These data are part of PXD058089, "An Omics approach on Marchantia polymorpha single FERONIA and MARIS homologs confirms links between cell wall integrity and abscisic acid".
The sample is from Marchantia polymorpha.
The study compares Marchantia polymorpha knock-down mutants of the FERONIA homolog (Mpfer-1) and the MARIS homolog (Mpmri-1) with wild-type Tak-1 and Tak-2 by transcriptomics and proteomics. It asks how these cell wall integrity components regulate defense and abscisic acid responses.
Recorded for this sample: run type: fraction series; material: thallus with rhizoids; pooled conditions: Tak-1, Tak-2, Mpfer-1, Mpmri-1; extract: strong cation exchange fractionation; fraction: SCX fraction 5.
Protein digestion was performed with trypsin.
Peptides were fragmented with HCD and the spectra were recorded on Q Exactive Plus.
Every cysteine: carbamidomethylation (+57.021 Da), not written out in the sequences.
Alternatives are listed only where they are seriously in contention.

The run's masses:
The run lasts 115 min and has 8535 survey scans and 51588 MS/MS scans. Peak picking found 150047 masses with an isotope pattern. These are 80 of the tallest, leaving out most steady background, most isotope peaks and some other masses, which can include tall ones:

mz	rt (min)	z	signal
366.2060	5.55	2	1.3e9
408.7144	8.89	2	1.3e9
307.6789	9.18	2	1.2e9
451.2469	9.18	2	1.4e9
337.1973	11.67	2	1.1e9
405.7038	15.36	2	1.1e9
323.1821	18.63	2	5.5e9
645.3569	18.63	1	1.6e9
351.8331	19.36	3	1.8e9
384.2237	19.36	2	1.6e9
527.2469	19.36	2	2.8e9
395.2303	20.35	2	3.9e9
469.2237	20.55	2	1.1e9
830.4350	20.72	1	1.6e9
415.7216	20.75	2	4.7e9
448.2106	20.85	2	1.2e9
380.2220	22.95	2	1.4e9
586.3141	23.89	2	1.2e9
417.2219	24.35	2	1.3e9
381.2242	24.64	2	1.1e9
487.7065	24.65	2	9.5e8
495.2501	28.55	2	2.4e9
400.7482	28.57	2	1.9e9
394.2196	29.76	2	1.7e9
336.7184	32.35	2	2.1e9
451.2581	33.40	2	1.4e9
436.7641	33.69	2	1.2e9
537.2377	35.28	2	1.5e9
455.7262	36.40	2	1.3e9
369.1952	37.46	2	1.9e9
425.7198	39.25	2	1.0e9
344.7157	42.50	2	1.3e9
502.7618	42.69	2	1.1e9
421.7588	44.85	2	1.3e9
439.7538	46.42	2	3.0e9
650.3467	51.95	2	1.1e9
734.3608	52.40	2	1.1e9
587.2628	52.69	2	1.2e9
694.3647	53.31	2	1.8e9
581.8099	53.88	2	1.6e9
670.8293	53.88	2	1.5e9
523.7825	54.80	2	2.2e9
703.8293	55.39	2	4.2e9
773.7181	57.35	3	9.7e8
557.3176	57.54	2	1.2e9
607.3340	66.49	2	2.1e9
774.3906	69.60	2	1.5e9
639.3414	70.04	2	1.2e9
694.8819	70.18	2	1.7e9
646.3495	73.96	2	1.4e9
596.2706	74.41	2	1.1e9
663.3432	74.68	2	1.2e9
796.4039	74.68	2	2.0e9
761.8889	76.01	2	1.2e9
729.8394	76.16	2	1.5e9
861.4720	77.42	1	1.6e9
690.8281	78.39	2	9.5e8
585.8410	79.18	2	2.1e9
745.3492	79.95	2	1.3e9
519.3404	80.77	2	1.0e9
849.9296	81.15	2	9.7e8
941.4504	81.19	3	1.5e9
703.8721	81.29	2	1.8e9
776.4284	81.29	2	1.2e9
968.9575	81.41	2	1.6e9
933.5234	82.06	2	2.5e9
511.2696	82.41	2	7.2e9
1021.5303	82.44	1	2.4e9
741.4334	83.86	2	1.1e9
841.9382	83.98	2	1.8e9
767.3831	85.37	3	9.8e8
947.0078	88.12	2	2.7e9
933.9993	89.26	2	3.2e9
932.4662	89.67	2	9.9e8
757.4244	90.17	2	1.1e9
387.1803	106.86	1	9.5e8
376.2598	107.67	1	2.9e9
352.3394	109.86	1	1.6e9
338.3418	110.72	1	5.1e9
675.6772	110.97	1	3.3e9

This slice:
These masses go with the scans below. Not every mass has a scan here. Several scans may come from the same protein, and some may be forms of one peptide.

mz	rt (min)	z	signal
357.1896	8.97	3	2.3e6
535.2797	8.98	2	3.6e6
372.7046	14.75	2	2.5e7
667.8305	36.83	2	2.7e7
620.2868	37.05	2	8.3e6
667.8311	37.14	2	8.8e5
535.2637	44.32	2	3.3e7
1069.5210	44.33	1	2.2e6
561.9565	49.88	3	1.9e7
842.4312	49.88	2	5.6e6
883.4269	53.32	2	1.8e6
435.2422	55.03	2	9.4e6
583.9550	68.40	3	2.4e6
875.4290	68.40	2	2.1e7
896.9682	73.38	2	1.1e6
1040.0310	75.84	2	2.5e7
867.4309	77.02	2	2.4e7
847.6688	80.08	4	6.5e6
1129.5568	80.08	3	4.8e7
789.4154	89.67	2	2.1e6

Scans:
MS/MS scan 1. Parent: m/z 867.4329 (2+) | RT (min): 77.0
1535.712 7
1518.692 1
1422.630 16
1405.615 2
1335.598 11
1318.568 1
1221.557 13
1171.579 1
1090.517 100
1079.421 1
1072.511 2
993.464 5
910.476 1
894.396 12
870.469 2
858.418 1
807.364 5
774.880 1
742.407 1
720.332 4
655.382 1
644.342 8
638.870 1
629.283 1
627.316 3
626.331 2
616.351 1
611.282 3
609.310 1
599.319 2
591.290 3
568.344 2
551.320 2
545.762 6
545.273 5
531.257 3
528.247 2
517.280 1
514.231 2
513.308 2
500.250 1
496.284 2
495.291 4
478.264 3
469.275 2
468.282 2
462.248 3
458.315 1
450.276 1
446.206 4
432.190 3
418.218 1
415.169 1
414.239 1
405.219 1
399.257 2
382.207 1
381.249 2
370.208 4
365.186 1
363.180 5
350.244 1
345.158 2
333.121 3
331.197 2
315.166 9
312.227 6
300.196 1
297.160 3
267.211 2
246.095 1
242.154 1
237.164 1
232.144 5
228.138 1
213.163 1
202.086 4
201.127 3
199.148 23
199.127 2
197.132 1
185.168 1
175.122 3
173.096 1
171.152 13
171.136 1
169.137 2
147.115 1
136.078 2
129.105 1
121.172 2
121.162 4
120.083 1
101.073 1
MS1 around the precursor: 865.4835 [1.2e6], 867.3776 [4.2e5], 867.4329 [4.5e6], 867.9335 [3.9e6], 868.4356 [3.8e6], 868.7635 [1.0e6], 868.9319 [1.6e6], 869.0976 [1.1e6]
Ranked matches:
1) VVLSNMPVSSEEVMGR [0.99]
Protein: Aminopeptidase (MARPO_0015s0138, A0A2R6XGU4)
Assigned peaks:
363.180,y3
462.248,y4
591.290,y5
720.332,y6
807.364,y7
894.396,y8
993.464,y9
1090.517,y10
545.762,y10++
1221.557,y11
611.282,y11++
1335.598,y12
1422.630,y13
1535.712,y14
312.227,b3
399.257,b4
644.342,b6
1072.511,y10-H2O
1318.568,y12-NH3
1405.615,y13-NH3
1518.692,y14-NH3
381.249,b4-H2O
495.291,b5-H2O
626.331,b6-H2O
627.316,b6-NH3
910.476,b9-NH3
616.351,a6
858.418,parent-H2O++
315.166,internal-LSN
333.121,internal-SNM
446.206,internal-LSNM

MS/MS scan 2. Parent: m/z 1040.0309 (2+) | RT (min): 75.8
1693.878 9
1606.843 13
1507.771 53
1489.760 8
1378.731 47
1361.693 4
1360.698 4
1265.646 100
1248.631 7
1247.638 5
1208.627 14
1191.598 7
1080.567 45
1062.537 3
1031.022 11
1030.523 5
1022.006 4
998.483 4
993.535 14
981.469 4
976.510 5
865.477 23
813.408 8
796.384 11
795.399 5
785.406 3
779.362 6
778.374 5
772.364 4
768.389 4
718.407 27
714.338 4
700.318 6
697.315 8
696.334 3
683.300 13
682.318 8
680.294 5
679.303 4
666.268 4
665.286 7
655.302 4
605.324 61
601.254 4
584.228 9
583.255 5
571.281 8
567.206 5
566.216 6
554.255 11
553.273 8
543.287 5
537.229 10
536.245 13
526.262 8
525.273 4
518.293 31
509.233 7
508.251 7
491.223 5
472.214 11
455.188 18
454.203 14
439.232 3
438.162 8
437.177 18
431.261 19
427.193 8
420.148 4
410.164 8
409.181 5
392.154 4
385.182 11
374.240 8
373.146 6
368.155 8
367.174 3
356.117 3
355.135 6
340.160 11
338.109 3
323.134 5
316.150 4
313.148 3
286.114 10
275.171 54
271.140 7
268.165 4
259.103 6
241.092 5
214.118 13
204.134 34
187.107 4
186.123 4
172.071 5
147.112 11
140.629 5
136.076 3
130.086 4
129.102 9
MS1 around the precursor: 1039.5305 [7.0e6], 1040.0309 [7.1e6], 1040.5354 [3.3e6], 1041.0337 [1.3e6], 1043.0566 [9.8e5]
Ranked matches:
1) VNGNSVELGQSQFLSSGVAGK selected as M+1 [0.99]
Protein: Aminopeptidase (MARPO_0015s0138, A0A2R6XGU4)
Assigned peaks:
147.112,y1
204.134,y2
275.171,y3
374.240,y4
431.261,y5
518.293,y6
605.324,y7
718.407,y8
865.477,y9
993.535,y10
1080.567,y11
1208.627,y12
1265.646,y13
1378.731,y14
1507.771,y15
1606.843,y16
1693.878,y17
214.118,b2
271.140,b3
385.182,b4
472.214,b5
571.281,b6
700.318,b7
813.408,b8
998.483,b10
129.102,y1-H2O
130.086,y1-NH3
187.107,y2-NH3
976.510,y10-NH3
1191.598,y12-NH3
1247.638,y13-H2O
1248.631,y13-NH3
1361.693,y14-NH3
1489.760,y15-H2O
367.174,b4-H2O
368.155,b4-NH3
454.203,b5-H2O
455.188,b5-NH3
553.273,b6-H2O
554.255,b6-NH3
682.318,b7-H2O
683.300,b7-NH3
795.399,b8-H2O
796.384,b8-NH3
981.469,b10-NH3
186.123,a2
543.287,a6
1030.523,parent-H2O++
1031.022,parent-NH3++
172.071,internal-NG
241.092,internal-GNS-H2O
259.103,internal-GNS
286.114,internal-NGN
316.150,internal-SVE
373.146,internal-NGNS
491.223,internal-QSQF

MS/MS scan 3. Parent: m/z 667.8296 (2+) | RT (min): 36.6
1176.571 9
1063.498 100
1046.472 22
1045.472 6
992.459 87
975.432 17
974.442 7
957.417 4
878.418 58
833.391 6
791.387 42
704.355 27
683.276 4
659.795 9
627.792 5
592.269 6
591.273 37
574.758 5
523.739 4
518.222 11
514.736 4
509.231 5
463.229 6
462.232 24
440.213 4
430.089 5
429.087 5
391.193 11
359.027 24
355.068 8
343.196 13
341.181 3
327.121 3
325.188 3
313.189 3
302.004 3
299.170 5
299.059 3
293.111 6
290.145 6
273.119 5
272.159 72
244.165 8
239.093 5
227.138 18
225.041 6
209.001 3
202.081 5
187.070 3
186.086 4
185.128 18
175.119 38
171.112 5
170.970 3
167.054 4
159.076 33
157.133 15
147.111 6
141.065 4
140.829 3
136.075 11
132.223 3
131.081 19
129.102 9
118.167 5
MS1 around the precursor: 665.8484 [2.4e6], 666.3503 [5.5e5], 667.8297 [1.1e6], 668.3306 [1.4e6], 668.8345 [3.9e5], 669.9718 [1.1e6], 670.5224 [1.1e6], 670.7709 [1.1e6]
Ranked matches:
1) SAIANSSIEATDR [0.99]
Protein: Aminopeptidase (MARPO_0015s0138, A0A2R6XGU4)
Assigned peaks:
175.119,y1
290.145,y2
391.193,y3
462.232,y4
591.273,y5
704.355,y6
791.387,y7
878.418,y8
992.459,y9
1063.498,y10
1176.571,y11
159.076,b2
272.159,b3
343.196,b4
273.119,y2-NH3
974.442,y9-H2O
975.432,y9-NH3
1046.472,y10-NH3
523.739,y10-NH3++
141.065,b2-H2O
325.188,b4-H2O
440.213,b5-NH3
131.081,a2
244.165,a3
157.133,internal-AI-CO
185.128,internal-AI
186.086,internal-AN
202.081,internal-NS
299.170,internal-IAN

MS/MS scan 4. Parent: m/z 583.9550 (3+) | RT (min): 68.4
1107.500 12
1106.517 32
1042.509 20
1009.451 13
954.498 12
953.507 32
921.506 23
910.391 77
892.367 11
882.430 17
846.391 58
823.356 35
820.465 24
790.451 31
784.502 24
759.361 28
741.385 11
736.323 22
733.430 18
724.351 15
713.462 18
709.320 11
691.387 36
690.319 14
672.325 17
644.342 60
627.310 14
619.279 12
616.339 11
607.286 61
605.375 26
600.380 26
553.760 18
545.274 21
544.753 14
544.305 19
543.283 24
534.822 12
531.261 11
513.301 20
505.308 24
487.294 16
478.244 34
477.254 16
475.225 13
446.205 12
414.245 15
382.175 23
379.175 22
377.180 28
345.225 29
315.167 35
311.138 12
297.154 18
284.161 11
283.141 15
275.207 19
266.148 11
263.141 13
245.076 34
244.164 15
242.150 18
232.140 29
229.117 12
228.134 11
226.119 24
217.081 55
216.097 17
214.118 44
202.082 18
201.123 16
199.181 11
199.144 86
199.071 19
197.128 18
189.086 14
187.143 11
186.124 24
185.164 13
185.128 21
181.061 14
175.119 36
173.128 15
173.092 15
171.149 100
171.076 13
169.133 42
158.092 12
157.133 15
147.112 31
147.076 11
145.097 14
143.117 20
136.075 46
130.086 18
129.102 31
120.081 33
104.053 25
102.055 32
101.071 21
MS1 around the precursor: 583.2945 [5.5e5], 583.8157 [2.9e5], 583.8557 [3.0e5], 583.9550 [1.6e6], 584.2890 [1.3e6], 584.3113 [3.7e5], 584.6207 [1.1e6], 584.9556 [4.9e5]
Against scan 1, this peptide measures about 15.99 Da heavier. The peaks in common include that scan's b6. Shifted by that mass: scan 1's y3 to 379.175, y4 to 478.244, y5 to 607.286, y6 to 736.323, y7 to 823.356.
Ranked matches:
1) VVLSNMPVSSEEVM(+15.99)GR [0.99]
Protein: Aminopeptidase (MARPO_0015s0138, A0A2R6XGU4)
Assigned peaks:
175.119,y1
232.140,y2
379.175,y3
478.244,y4
607.286,y5
736.323,y6
823.356,y7
910.391,y8
1009.451,y9
1106.517,y10
553.760,y10++
619.279,y11++
199.144,b2
513.301,b5
644.342,b6
158.092,y1-NH3
414.245,y4-CH4SO
543.283,y5-CH4SO
672.325,y6-CH4SO
759.361,y7-CH4SO
846.391,y8-CH4SO
1042.509,y10-CH4SO
544.753,y10-H2O++
627.310,b6-NH3
171.149,a2
266.148,internal-PVS-H2O
284.161,internal-PVS
297.154,internal-LSN-H2O
315.167,internal-LSN
446.205,internal-LSNM
102.055,imm(E)
104.053,imm(M)

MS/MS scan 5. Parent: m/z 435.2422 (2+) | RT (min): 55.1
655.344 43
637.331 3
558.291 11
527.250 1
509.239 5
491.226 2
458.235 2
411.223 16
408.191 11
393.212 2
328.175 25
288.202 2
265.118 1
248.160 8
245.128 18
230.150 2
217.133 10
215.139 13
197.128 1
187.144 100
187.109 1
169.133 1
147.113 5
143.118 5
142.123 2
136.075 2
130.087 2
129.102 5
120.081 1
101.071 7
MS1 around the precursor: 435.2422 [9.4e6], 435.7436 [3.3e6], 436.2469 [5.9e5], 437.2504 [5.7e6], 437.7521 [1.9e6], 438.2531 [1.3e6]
Ranked matches:
1) TLPFYTK [0.99]
Protein: Aminopeptidase (MARPO_0015s0138, A0A2R6XGU4)
Assigned peaks:
147.113,y1
248.160,y2
411.223,y3
558.291,y4
655.344,y5
328.175,y5++
215.139,b2
129.102,y1-H2O
130.087,y1-NH3
230.150,y2-H2O
393.212,y3-H2O
637.331,y5-H2O
197.128,b2-H2O
187.144,a2
217.133,internal-PF-CO
245.128,internal-PF
265.118,internal-YT
408.191,internal-PFY
509.239,internal-PFYT
120.081,imm(F)
136.075,imm(Y)

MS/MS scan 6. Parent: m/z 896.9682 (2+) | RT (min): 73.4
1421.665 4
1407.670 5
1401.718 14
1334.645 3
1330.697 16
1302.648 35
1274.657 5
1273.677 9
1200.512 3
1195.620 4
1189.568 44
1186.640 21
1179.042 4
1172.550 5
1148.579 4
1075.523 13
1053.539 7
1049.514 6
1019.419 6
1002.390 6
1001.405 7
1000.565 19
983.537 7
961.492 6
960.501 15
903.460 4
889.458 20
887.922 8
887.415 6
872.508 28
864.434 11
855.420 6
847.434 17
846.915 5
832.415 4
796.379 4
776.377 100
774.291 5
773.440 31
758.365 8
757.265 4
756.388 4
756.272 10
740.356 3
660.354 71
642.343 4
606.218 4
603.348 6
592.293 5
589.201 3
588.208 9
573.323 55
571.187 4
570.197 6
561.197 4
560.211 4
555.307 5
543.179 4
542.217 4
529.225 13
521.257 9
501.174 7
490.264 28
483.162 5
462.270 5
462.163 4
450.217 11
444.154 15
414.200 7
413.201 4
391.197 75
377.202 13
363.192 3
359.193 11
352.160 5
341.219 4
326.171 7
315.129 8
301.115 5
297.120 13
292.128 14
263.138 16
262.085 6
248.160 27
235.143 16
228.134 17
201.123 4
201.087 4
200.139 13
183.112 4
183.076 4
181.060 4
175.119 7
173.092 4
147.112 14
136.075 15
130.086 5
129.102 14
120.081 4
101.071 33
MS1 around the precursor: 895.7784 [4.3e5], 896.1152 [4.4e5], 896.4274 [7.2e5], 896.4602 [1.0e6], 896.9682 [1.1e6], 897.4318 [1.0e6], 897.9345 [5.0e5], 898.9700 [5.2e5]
Ranked matches:
1) VYQVINDALPSAASDTK selected as M+1 [0.90]
Protein: Aminopeptidase (MARPO_0015s0138, A0A2R6XGU4)
Assigned peaks:
147.112,y1
248.160,y2
450.217,y4
521.257,y5
592.293,y6
776.377,y8
889.458,y9
960.501,y10
1075.523,y11
1189.568,y12
1302.648,y13
1401.718,y14
846.915,y16++
263.138,b2
391.197,b3
490.264,b4
603.348,b5
832.415,b7
903.460,b8
129.102,y1-H2O
130.086,y1-NH3
758.365,y8-H2O
1172.550,y12-NH3
756.388,y15-H2O++
235.143,a2
462.270,a4
200.139,internal-QV-CO
228.134,internal-QV
292.128,internal-YQ
301.115,internal-NDA
341.219,internal-QVI
414.200,internal-INDA
529.225,internal-PSAASD
101.071,imm(Q)
136.075,imm(Y)

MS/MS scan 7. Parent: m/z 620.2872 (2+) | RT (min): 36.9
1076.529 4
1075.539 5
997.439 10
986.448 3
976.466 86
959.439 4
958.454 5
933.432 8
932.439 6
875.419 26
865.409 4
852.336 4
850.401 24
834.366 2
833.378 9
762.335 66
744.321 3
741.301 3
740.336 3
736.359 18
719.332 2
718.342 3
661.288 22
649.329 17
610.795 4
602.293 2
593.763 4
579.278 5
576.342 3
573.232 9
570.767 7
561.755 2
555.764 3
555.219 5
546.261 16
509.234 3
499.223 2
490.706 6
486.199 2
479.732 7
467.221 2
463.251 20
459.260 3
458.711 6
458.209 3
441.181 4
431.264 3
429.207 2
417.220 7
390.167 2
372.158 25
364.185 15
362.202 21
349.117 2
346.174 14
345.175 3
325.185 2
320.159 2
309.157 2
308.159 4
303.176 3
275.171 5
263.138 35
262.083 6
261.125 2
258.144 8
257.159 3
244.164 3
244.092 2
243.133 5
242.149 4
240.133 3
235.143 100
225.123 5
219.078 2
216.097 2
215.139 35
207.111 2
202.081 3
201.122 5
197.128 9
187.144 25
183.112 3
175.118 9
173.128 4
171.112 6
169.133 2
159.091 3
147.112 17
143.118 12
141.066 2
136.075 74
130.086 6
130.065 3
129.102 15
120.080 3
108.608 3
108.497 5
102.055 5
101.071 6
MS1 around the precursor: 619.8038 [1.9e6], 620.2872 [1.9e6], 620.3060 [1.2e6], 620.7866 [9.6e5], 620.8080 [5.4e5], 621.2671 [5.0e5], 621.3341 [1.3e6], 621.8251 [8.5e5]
Ranked matches:
1) ELM(+15.99)NSWTSQK [0.99]
Protein: Aminopeptidase (MARPO_0015s0138, A0A2R6XGU4)
Assigned peaks:
147.112,y1
275.171,y2
362.202,y3
463.251,y4
649.329,y5
736.359,y6
850.401,y7
997.439,y8
499.223,y8++
555.764,y9++
243.133,b2
390.167,b3
129.102,y1-H2O
130.086,y1-NH3
257.159,y2-H2O
258.144,y2-NH3
345.175,y3-NH3
719.332,y6-NH3
833.378,y7-NH3
467.221,y8-CH4SO++
490.706,y8-NH3++
225.123,b2-H2O
372.158,b3-H2O
486.199,b4-H2O
573.232,b5-H2O
102.055,a1
215.139,a2
349.117,internal-M(+15.99)NS
101.071,imm(Q)
159.091,imm(W)

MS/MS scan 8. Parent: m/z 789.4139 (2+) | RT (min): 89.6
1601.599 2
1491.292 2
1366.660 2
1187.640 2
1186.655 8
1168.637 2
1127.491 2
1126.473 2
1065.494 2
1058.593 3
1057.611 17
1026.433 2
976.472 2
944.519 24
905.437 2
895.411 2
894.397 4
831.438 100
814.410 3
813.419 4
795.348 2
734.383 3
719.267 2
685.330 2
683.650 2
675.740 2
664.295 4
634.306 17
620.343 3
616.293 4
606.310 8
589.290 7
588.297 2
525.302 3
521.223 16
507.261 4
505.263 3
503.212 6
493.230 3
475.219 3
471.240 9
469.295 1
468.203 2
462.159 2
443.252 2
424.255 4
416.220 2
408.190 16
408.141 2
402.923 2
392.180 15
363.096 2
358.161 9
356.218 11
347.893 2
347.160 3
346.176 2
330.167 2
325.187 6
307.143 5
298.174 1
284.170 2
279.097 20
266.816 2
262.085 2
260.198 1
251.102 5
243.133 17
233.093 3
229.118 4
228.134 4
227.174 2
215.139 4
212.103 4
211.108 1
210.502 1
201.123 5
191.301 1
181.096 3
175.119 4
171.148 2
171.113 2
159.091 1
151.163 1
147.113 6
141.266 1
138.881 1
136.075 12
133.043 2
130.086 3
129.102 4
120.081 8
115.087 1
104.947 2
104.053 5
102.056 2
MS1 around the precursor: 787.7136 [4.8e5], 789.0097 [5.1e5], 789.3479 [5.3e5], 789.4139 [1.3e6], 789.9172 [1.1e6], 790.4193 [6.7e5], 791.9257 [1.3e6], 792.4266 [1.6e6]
Ranked matches:
1) YDLELIPNLVTCK [0.99]
Protein: Aminopeptidase (MARPO_0015s0138, A0A2R6XGU4)
Assigned peaks:
147.113,y1
307.143,y2
408.190,y3
507.261,y4
620.343,y5
734.383,y6
831.438,y7
416.220,y7++
944.519,y8
1057.611,y9
1186.655,y10
279.097,b2
392.180,b3
521.223,b4
634.306,b5
129.102,y1-H2O
130.086,y1-NH3
813.419,y7-H2O
814.410,y7-NH3
1168.637,y10-H2O
503.212,b4-H2O
616.293,b5-H2O
251.102,a2
493.230,a4
606.310,a5
201.123,internal-VT
212.103,internal-PN
215.139,internal-LE-CO
227.174,internal-LI
228.134,internal-NL
229.118,internal-DL
243.133,internal-LE
262.085,internal-TC
325.187,internal-IPN
356.218,internal-LEL
358.161,internal-DLE
424.255,internal-PNLV
471.240,internal-DLEL
525.302,internal-PNLVT
685.330,internal-PNLVTC
102.056,imm(E)
133.043,imm(C(cam))
136.075,imm(Y)

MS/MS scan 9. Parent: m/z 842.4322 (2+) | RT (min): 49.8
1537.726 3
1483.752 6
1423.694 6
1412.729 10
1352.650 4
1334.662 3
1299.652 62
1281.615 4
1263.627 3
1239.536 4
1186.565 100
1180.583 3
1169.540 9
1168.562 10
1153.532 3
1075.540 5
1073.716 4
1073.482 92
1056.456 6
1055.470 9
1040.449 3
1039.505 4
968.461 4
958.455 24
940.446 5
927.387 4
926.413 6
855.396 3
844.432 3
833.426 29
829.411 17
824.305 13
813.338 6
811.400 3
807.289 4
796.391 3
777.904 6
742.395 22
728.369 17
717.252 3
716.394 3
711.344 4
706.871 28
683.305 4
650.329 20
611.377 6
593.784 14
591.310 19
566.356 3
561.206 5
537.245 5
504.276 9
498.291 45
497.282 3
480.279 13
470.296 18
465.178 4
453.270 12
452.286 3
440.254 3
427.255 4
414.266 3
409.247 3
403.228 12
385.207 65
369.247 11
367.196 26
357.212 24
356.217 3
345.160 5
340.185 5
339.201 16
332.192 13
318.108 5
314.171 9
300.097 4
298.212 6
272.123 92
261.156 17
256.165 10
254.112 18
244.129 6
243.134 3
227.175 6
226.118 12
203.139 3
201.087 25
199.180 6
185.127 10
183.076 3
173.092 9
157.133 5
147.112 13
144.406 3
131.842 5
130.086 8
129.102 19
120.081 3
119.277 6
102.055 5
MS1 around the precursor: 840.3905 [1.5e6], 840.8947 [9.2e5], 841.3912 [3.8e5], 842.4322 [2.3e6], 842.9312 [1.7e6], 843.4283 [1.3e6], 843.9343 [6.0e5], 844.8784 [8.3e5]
Ranked matches:
1) EAALLIDETHSTAANK [0.99]
Protein: Aminopeptidase (MARPO_0015s0138, A0A2R6XGU4)
Assigned peaks:
147.112,y1
261.156,y2
332.192,y3
403.228,y4
504.276,y5
591.310,y6
728.369,y7
829.411,y8
958.455,y9
1073.482,y10
537.245,y10++
1186.565,y11
593.784,y11++
1299.652,y12
650.329,y12++
1412.729,y13
706.871,y13++
1483.752,y14
742.395,y14++
777.904,y15++
201.087,b2
272.123,b3
385.207,b4
498.291,b5
611.377,b6
1180.583,b11
1281.615,b12
1352.650,b13
1423.694,b14
1537.726,b15
129.102,y1-H2O
130.086,y1-NH3
711.344,y7-NH3
811.400,y8-H2O
940.446,y9-H2O
1055.470,y10-H2O
1056.456,y10-NH3
1168.562,y11-H2O
1169.540,y11-NH3
183.076,b2-H2O
254.112,b3-H2O
367.196,b4-H2O
480.279,b5-H2O
1075.540,b10-H2O
1263.627,b12-H2O
1334.662,b13-H2O
102.055,a1
173.092,a2
244.129,a3
357.212,a4
470.296,a5
833.426,parent-H2O++
157.133,internal-AL-CO
185.127,internal-AL
199.180,internal-LL-CO
227.175,internal-LL
256.165,internal-AAL
298.212,internal-ALL
369.247,internal-AALL

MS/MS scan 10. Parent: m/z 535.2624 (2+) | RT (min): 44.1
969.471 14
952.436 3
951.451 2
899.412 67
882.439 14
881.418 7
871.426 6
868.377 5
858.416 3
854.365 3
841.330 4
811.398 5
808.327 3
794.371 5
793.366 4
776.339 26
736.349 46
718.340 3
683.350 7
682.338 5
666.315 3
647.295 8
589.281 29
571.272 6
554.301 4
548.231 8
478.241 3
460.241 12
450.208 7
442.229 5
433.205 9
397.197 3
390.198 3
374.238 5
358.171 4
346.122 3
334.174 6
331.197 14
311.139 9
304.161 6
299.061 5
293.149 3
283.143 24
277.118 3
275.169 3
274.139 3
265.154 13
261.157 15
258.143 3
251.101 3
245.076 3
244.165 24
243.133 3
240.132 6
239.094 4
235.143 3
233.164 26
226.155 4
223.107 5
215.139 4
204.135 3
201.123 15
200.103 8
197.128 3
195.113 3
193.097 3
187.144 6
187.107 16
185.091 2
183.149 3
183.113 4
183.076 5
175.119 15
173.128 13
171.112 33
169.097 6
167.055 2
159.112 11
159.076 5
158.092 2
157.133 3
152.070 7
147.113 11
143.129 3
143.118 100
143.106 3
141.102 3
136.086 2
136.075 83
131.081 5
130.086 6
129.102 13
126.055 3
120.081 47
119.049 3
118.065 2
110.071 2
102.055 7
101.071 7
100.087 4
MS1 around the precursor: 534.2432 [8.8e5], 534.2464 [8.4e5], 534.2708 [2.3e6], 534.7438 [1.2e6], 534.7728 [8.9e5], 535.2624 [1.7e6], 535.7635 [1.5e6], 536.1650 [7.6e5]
Ranked matches:
1) AVYFEESPK [0.99]
Protein: Aminopeptidase (MARPO_0015s0138, A0A2R6XGU4)
Assigned peaks:
147.113,y1
244.165,y2
331.197,y3
460.241,y4
589.281,y5
736.349,y6
899.412,y7
450.208,y7++
171.112,b2
334.174,b3
129.102,y1-H2O
130.086,y1-NH3
226.155,y2-H2O
442.229,y4-H2O
571.272,y5-H2O
718.340,y6-H2O
143.118,a2
185.091,internal-SP
277.118,internal-FE
283.143,internal-YF-CO
311.139,internal-YF
346.122,internal-EES
102.055,imm(E)
120.081,imm(F)
136.075,imm(Y)

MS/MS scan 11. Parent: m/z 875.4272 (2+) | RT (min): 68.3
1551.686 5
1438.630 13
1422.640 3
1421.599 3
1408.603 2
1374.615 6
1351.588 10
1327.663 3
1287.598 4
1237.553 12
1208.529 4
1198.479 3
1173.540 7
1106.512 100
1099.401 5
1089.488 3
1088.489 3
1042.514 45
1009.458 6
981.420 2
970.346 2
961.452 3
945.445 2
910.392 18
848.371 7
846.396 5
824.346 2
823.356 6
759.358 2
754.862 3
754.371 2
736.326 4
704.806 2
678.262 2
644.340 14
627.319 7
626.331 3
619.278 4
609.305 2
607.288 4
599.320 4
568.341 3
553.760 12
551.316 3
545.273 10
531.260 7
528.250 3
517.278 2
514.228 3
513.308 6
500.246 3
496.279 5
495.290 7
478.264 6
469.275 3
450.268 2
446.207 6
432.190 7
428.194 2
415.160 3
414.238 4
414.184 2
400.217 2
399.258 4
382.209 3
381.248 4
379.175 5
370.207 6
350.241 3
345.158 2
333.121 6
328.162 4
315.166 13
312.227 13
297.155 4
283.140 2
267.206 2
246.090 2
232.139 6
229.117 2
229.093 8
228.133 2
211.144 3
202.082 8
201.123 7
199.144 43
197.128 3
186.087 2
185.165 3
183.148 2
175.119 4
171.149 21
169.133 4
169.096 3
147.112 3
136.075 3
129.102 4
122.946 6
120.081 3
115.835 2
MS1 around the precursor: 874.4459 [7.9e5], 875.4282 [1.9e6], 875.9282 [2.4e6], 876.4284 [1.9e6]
Same neutral mass as scan 4, at another charge and at about the same time. The peaks in common include that scan's y5, y6, y7, y8, y9, y10, y10++ and y11++.
Ranked matches:
1) VVLSNMPVSSEEVM(+15.99)GR [0.99]
Protein: Aminopeptidase (MARPO_0015s0138, A0A2R6XGU4)
Assigned peaks:
175.119,y1
232.139,y2
379.175,y3
607.288,y5
736.326,y6
823.356,y7
910.392,y8
1009.458,y9
1106.512,y10
553.760,y10++
1237.553,y11
619.278,y11++
1351.588,y12
1438.630,y13
199.144,b2
312.227,b3
399.258,b4
513.308,b5
644.340,b6
759.358,y7-CH4SO
846.396,y8-CH4SO
1042.514,y10-CH4SO
1088.489,y10-H2O
1089.488,y10-NH3
1287.598,y12-CH4SO
1421.599,y13-NH3
381.248,b4-H2O
495.290,b5-H2O
496.279,b5-NH3
626.331,b6-H2O
627.319,b6-NH3
171.149,a2
169.133,internal-PV-CO
197.128,internal-PV
201.123,internal-LS
202.082,internal-SN
229.117,internal-EV
246.090,internal-NM
297.155,internal-LSN-H2O
315.166,internal-LSN
333.121,internal-SNM
446.207,internal-LSNM

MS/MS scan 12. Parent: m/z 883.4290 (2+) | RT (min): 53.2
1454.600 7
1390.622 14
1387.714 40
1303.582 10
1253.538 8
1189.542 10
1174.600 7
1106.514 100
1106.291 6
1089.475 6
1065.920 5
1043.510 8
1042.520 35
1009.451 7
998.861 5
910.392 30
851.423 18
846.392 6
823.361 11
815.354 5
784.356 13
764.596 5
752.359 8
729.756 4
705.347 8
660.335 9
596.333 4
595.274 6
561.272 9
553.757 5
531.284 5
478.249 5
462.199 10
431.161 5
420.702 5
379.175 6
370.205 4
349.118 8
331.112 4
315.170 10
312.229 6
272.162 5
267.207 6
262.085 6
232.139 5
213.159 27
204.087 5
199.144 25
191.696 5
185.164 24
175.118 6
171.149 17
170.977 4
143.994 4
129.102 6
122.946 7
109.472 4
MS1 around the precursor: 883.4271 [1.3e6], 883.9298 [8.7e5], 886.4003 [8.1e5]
Against scan 4, this peptide measures about 16.00 Da heavier. The peaks in common include that scan's y2, y3, y4, y7, y8, y9, y10 and y10++. Shifted by that mass: that scan's b6 to 660.335.
Ranked matches:
1) VVLSNM(+15.99)PVSSEEVM(+15.99)GR [0.99]
Protein: Aminopeptidase (MARPO_0015s0138, A0A2R6XGU4)
Assigned peaks:
175.118,y1
232.139,y2
379.175,y3
478.249,y4
823.361,y7
910.392,y8
1009.451,y9
1106.514,y10
553.757,y10++
1253.538,y11
784.356,y14++
199.144,b2
312.229,b3
660.335,b6
846.392,y8-CH4SO
1042.520,y10-CH4SO
1089.475,y10-NH3
1189.542,y11-CH4SO
1390.622,y13-CH4SO
752.359,y14-CH4SO++
171.149,a2
851.423,parent-CH4SO++
185.164,internal-VL-CO
213.159,internal-VL
262.085,internal-NM(+15.99)
349.118,internal-SNM(+15.99)
462.199,internal-LSNM(+15.99)

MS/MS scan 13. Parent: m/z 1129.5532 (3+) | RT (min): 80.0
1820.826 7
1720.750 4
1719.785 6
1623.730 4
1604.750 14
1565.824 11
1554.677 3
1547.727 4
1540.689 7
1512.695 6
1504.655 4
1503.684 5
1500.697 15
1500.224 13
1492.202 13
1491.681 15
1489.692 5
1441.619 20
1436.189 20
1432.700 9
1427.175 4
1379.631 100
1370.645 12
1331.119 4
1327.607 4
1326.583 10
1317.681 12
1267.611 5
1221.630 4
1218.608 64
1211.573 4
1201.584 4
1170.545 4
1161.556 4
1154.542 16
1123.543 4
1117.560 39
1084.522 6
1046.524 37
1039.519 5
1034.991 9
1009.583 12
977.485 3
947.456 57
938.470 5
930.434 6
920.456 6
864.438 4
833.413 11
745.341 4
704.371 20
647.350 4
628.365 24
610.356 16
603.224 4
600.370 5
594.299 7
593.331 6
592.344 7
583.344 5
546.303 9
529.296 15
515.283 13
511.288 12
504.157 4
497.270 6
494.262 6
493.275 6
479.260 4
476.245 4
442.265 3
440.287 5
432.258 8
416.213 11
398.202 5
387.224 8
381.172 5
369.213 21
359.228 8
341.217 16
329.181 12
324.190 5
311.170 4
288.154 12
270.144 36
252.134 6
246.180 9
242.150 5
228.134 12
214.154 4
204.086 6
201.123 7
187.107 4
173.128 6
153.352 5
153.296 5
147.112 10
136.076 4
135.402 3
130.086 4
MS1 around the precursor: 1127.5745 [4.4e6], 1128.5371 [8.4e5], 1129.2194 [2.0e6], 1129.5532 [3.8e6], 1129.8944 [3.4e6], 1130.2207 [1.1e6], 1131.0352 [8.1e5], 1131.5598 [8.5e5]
Ranked matches:
1) VSTVQLPGARPDASSVTDGDDVTAVNEGTNWVK selected as M+1 [0.99]
Protein: Aminopeptidase (MARPO_0015s0138, A0A2R6XGU4)
Assigned peaks:
147.112,y1
246.180,y2
432.258,y3
546.303,y4
647.350,y5
704.371,y6
833.413,y7
947.456,y8
1046.524,y9
1117.560,y10
1218.608,y11
1317.681,y12
1432.700,y13
1547.727,y14
1604.750,y15
1719.785,y16
1820.826,y17
1331.119,y26++
1436.189,y28++
1500.224,y29++
187.107,b2
288.154,b3
387.224,b4
515.283,b5
628.365,b6
1009.583,b10
1565.824,b16
977.485,b20++
1034.991,b21++
1084.522,b22++
130.086,y1-NH3
930.434,y8-NH3
1201.584,y11-NH3
1370.645,y27-H2O++
1427.175,y28-H2O++
270.144,b3-H2O
369.213,b4-H2O
497.270,b5-H2O
610.356,b6-H2O
1161.556,b24-H2O++
359.228,a4
600.370,a6
1123.543,parent-NH3+++
173.128,internal-TV-CO
201.123,internal-TV
214.154,internal-QL-CO
228.134,internal-VQ
242.150,internal-QL
311.170,internal-TVQ-H2O
329.181,internal-TVQ
341.217,internal-VQL
416.213,internal-STVQ
442.265,internal-TVQL
594.299,internal-PGARPD

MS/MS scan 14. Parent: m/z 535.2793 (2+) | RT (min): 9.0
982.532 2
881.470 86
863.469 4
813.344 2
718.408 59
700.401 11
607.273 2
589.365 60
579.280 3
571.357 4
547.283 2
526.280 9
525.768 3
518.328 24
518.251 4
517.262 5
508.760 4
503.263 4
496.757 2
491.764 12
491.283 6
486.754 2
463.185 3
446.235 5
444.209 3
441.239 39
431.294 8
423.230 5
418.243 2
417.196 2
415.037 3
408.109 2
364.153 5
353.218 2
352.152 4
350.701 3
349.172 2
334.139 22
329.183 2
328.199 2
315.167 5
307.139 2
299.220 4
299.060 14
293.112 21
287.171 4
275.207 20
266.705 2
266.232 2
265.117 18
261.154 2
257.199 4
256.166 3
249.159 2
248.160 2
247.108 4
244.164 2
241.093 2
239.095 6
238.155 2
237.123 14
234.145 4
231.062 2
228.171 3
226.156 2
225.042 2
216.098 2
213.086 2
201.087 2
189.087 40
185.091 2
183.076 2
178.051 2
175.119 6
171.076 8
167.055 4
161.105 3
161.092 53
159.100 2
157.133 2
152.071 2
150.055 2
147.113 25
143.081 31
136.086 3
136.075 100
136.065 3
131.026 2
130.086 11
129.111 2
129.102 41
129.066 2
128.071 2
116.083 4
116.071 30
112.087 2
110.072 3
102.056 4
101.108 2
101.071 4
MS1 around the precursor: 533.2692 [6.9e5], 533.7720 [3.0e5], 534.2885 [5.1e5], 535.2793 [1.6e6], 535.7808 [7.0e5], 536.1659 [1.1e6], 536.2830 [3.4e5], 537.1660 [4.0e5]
Ranked matches:
1) STYEASGVKK [0.99]
Protein: Aminopeptidase (MARPO_0015s0138, A0A2R6XGU4)
Assigned peaks:
147.113,y1
275.207,y2
431.294,y4
518.328,y5
589.365,y6
718.408,y7
881.470,y8
441.239,y8++
491.764,y9++
189.087,b2
352.152,b3
129.102,y1-H2O
130.086,y1-NH3
571.357,y6-H2O
700.401,y7-H2O
350.701,y7-H2O++
863.469,y8-H2O
171.076,b2-H2O
334.139,b3-H2O
463.185,b4-H2O
161.092,a2
183.076,internal-EA-H2O
201.087,internal-EA
216.098,internal-ASG
228.171,internal-VK
237.123,internal-TY-CO
247.108,internal-TY-H2O
265.117,internal-TY
293.112,internal-YE
315.167,internal-ASGV
101.108,imm(K)
102.056,imm(E)
136.075,imm(Y)

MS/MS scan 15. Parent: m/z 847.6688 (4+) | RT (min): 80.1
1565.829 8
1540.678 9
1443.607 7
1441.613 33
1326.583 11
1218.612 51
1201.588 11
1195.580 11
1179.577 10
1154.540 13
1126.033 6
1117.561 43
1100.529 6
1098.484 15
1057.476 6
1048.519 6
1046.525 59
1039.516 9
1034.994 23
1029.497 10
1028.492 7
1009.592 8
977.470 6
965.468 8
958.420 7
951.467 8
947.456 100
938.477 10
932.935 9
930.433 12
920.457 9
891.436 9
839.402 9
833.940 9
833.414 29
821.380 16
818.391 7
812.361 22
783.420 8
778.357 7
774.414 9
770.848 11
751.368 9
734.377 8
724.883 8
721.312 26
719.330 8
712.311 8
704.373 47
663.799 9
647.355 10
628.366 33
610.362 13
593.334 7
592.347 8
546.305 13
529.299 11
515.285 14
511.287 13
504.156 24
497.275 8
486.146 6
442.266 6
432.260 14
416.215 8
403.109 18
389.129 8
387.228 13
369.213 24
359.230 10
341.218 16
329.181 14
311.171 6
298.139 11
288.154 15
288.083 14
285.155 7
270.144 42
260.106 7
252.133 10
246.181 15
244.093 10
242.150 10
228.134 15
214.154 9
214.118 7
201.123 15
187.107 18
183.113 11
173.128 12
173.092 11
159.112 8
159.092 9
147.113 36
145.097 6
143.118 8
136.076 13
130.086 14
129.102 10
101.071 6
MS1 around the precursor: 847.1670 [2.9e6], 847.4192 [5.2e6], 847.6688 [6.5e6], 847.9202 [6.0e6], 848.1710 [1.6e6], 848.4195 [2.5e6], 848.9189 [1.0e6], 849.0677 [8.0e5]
Ranked matches:
1) VSTVQLPGARPDASSVTDGDDVTAVNEGTNWVK selected as M+2 [0.99]
Protein: Aminopeptidase (MARPO_0015s0138, A0A2R6XGU4)
Assigned peaks:
147.113,y1
246.181,y2
432.260,y3
546.305,y4
647.355,y5
704.373,y6
833.414,y7
947.456,y8
1046.525,y9
1117.561,y10
1218.612,y11
187.107,b2
288.154,b3
387.228,b4
515.285,b5
628.366,b6
1565.829,b16
783.420,b16++
833.940,b17++
977.470,b20++
1034.994,b21++
129.102,y1-H2O
130.086,y1-NH3
930.433,y8-NH3
1029.497,y9-NH3
1100.529,y10-NH3
1201.588,y11-NH3
270.144,b3-H2O
369.213,b4-H2O
497.275,b5-H2O
610.362,b6-H2O
724.883,b15-H2O++
774.414,b16-H2O++
1126.033,b23-H2O++
159.112,a2
359.230,a4
145.097,internal-TA-CO
173.092,internal-TA
173.128,internal-TV-CO
183.113,internal-TV-H2O
201.123,internal-TV
214.118,internal-VN
214.154,internal-QL-CO
228.134,internal-VQ
242.150,internal-QL
244.093,internal-NE
285.155,internal-AVN
288.083,internal-DGD
311.171,internal-TVQ-H2O
329.181,internal-TVQ
341.218,internal-VQL
389.129,internal-TDGD
403.109,internal-DGDD
416.215,internal-STVQ
442.266,internal-TVQL
101.071,imm(Q)
159.092,imm(W)

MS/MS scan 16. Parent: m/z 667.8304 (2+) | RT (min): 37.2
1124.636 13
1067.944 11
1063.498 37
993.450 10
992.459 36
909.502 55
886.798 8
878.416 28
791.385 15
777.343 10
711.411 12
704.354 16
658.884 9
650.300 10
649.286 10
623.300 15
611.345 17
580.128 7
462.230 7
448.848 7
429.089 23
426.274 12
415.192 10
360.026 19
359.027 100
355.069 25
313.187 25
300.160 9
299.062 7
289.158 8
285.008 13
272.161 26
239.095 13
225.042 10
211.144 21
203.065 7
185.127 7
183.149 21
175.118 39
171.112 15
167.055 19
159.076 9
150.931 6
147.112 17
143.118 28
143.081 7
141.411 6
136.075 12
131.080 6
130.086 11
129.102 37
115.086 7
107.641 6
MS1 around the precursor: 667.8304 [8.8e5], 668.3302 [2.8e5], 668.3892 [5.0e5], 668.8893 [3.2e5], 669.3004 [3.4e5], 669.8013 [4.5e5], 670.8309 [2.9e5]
The same precursor as scan 3. Shared peaks include that scan's b3, y1, y4, y6, y7, y8, y9 and y10.
Ranked matches:
1) SAIANSSIEATDR [0.99]
Protein: Aminopeptidase (MARPO_0015s0138, A0A2R6XGU4)
Assigned peaks:
175.118,y1
462.230,y4
704.354,y6
791.385,y7
878.416,y8
992.459,y9
1063.498,y10
159.076,b2
272.161,b3
131.080,a2

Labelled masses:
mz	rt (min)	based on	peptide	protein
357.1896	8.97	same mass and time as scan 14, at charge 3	STYEASGVKK	Aminopeptidase (A0A2R6XGU4)
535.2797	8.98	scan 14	STYEASGVKK	Aminopeptidase (A0A2R6XGU4)
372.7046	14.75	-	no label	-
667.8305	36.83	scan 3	SAIANSSIEATDR	Aminopeptidase (A0A2R6XGU4)
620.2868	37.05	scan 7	ELM(+15.99)NSWTSQK	Aminopeptidase (A0A2R6XGU4)
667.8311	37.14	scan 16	SAIANSSIEATDR	Aminopeptidase (A0A2R6XGU4)
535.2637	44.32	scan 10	AVYFEESPK	Aminopeptidase (A0A2R6XGU4)
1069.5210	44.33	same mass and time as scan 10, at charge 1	AVYFEESPK	Aminopeptidase (A0A2R6XGU4)
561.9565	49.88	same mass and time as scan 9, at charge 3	EAALLIDETHSTAANK	Aminopeptidase (A0A2R6XGU4)
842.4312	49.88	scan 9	EAALLIDETHSTAANK	Aminopeptidase (A0A2R6XGU4)
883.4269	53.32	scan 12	VVLSNM(+15.99)PVSSEEVM(+15.99)GR	Aminopeptidase (A0A2R6XGU4)
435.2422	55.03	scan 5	TLPFYTK	Aminopeptidase (A0A2R6XGU4)
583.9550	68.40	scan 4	VVLSNMPVSSEEVM(+15.99)GR	Aminopeptidase (A0A2R6XGU4)
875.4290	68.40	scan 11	VVLSNMPVSSEEVM(+15.99)GR	Aminopeptidase (A0A2R6XGU4)
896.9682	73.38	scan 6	VYQVINDALPSAASDTK selected as M+1	Aminopeptidase (A0A2R6XGU4)
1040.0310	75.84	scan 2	VNGNSVELGQSQFLSSGVAGK selected as M+1	Aminopeptidase (A0A2R6XGU4)
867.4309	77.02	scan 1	VVLSNMPVSSEEVMGR	Aminopeptidase (A0A2R6XGU4)
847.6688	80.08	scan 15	VSTVQLPGARPDASSVTDGDDVTAVNEGTNWVK selected as M+2	Aminopeptidase (A0A2R6XGU4)
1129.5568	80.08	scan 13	VSTVQLPGARPDASSVTDGDDVTAVNEGTNWVK selected as M+1	Aminopeptidase (A0A2R6XGU4)
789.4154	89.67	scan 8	YDLELIPNLVTCK	Aminopeptidase (A0A2R6XGU4)

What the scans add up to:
- Scans 1, 2, 3, 4, 5, 6, 7, 8, 9, 10, 11, 12, 13, 14, 15 and 16: 11 peptides of Aminopeptidase (MARPO_0015s0138, A0A2R6XGU4). These scans cover residues 59-71, 161-170, 209-224, 227-235, 283-289, 323-338, 486-495, 504-524, 550-582, 605-617 and 664-680 of its 925 residues.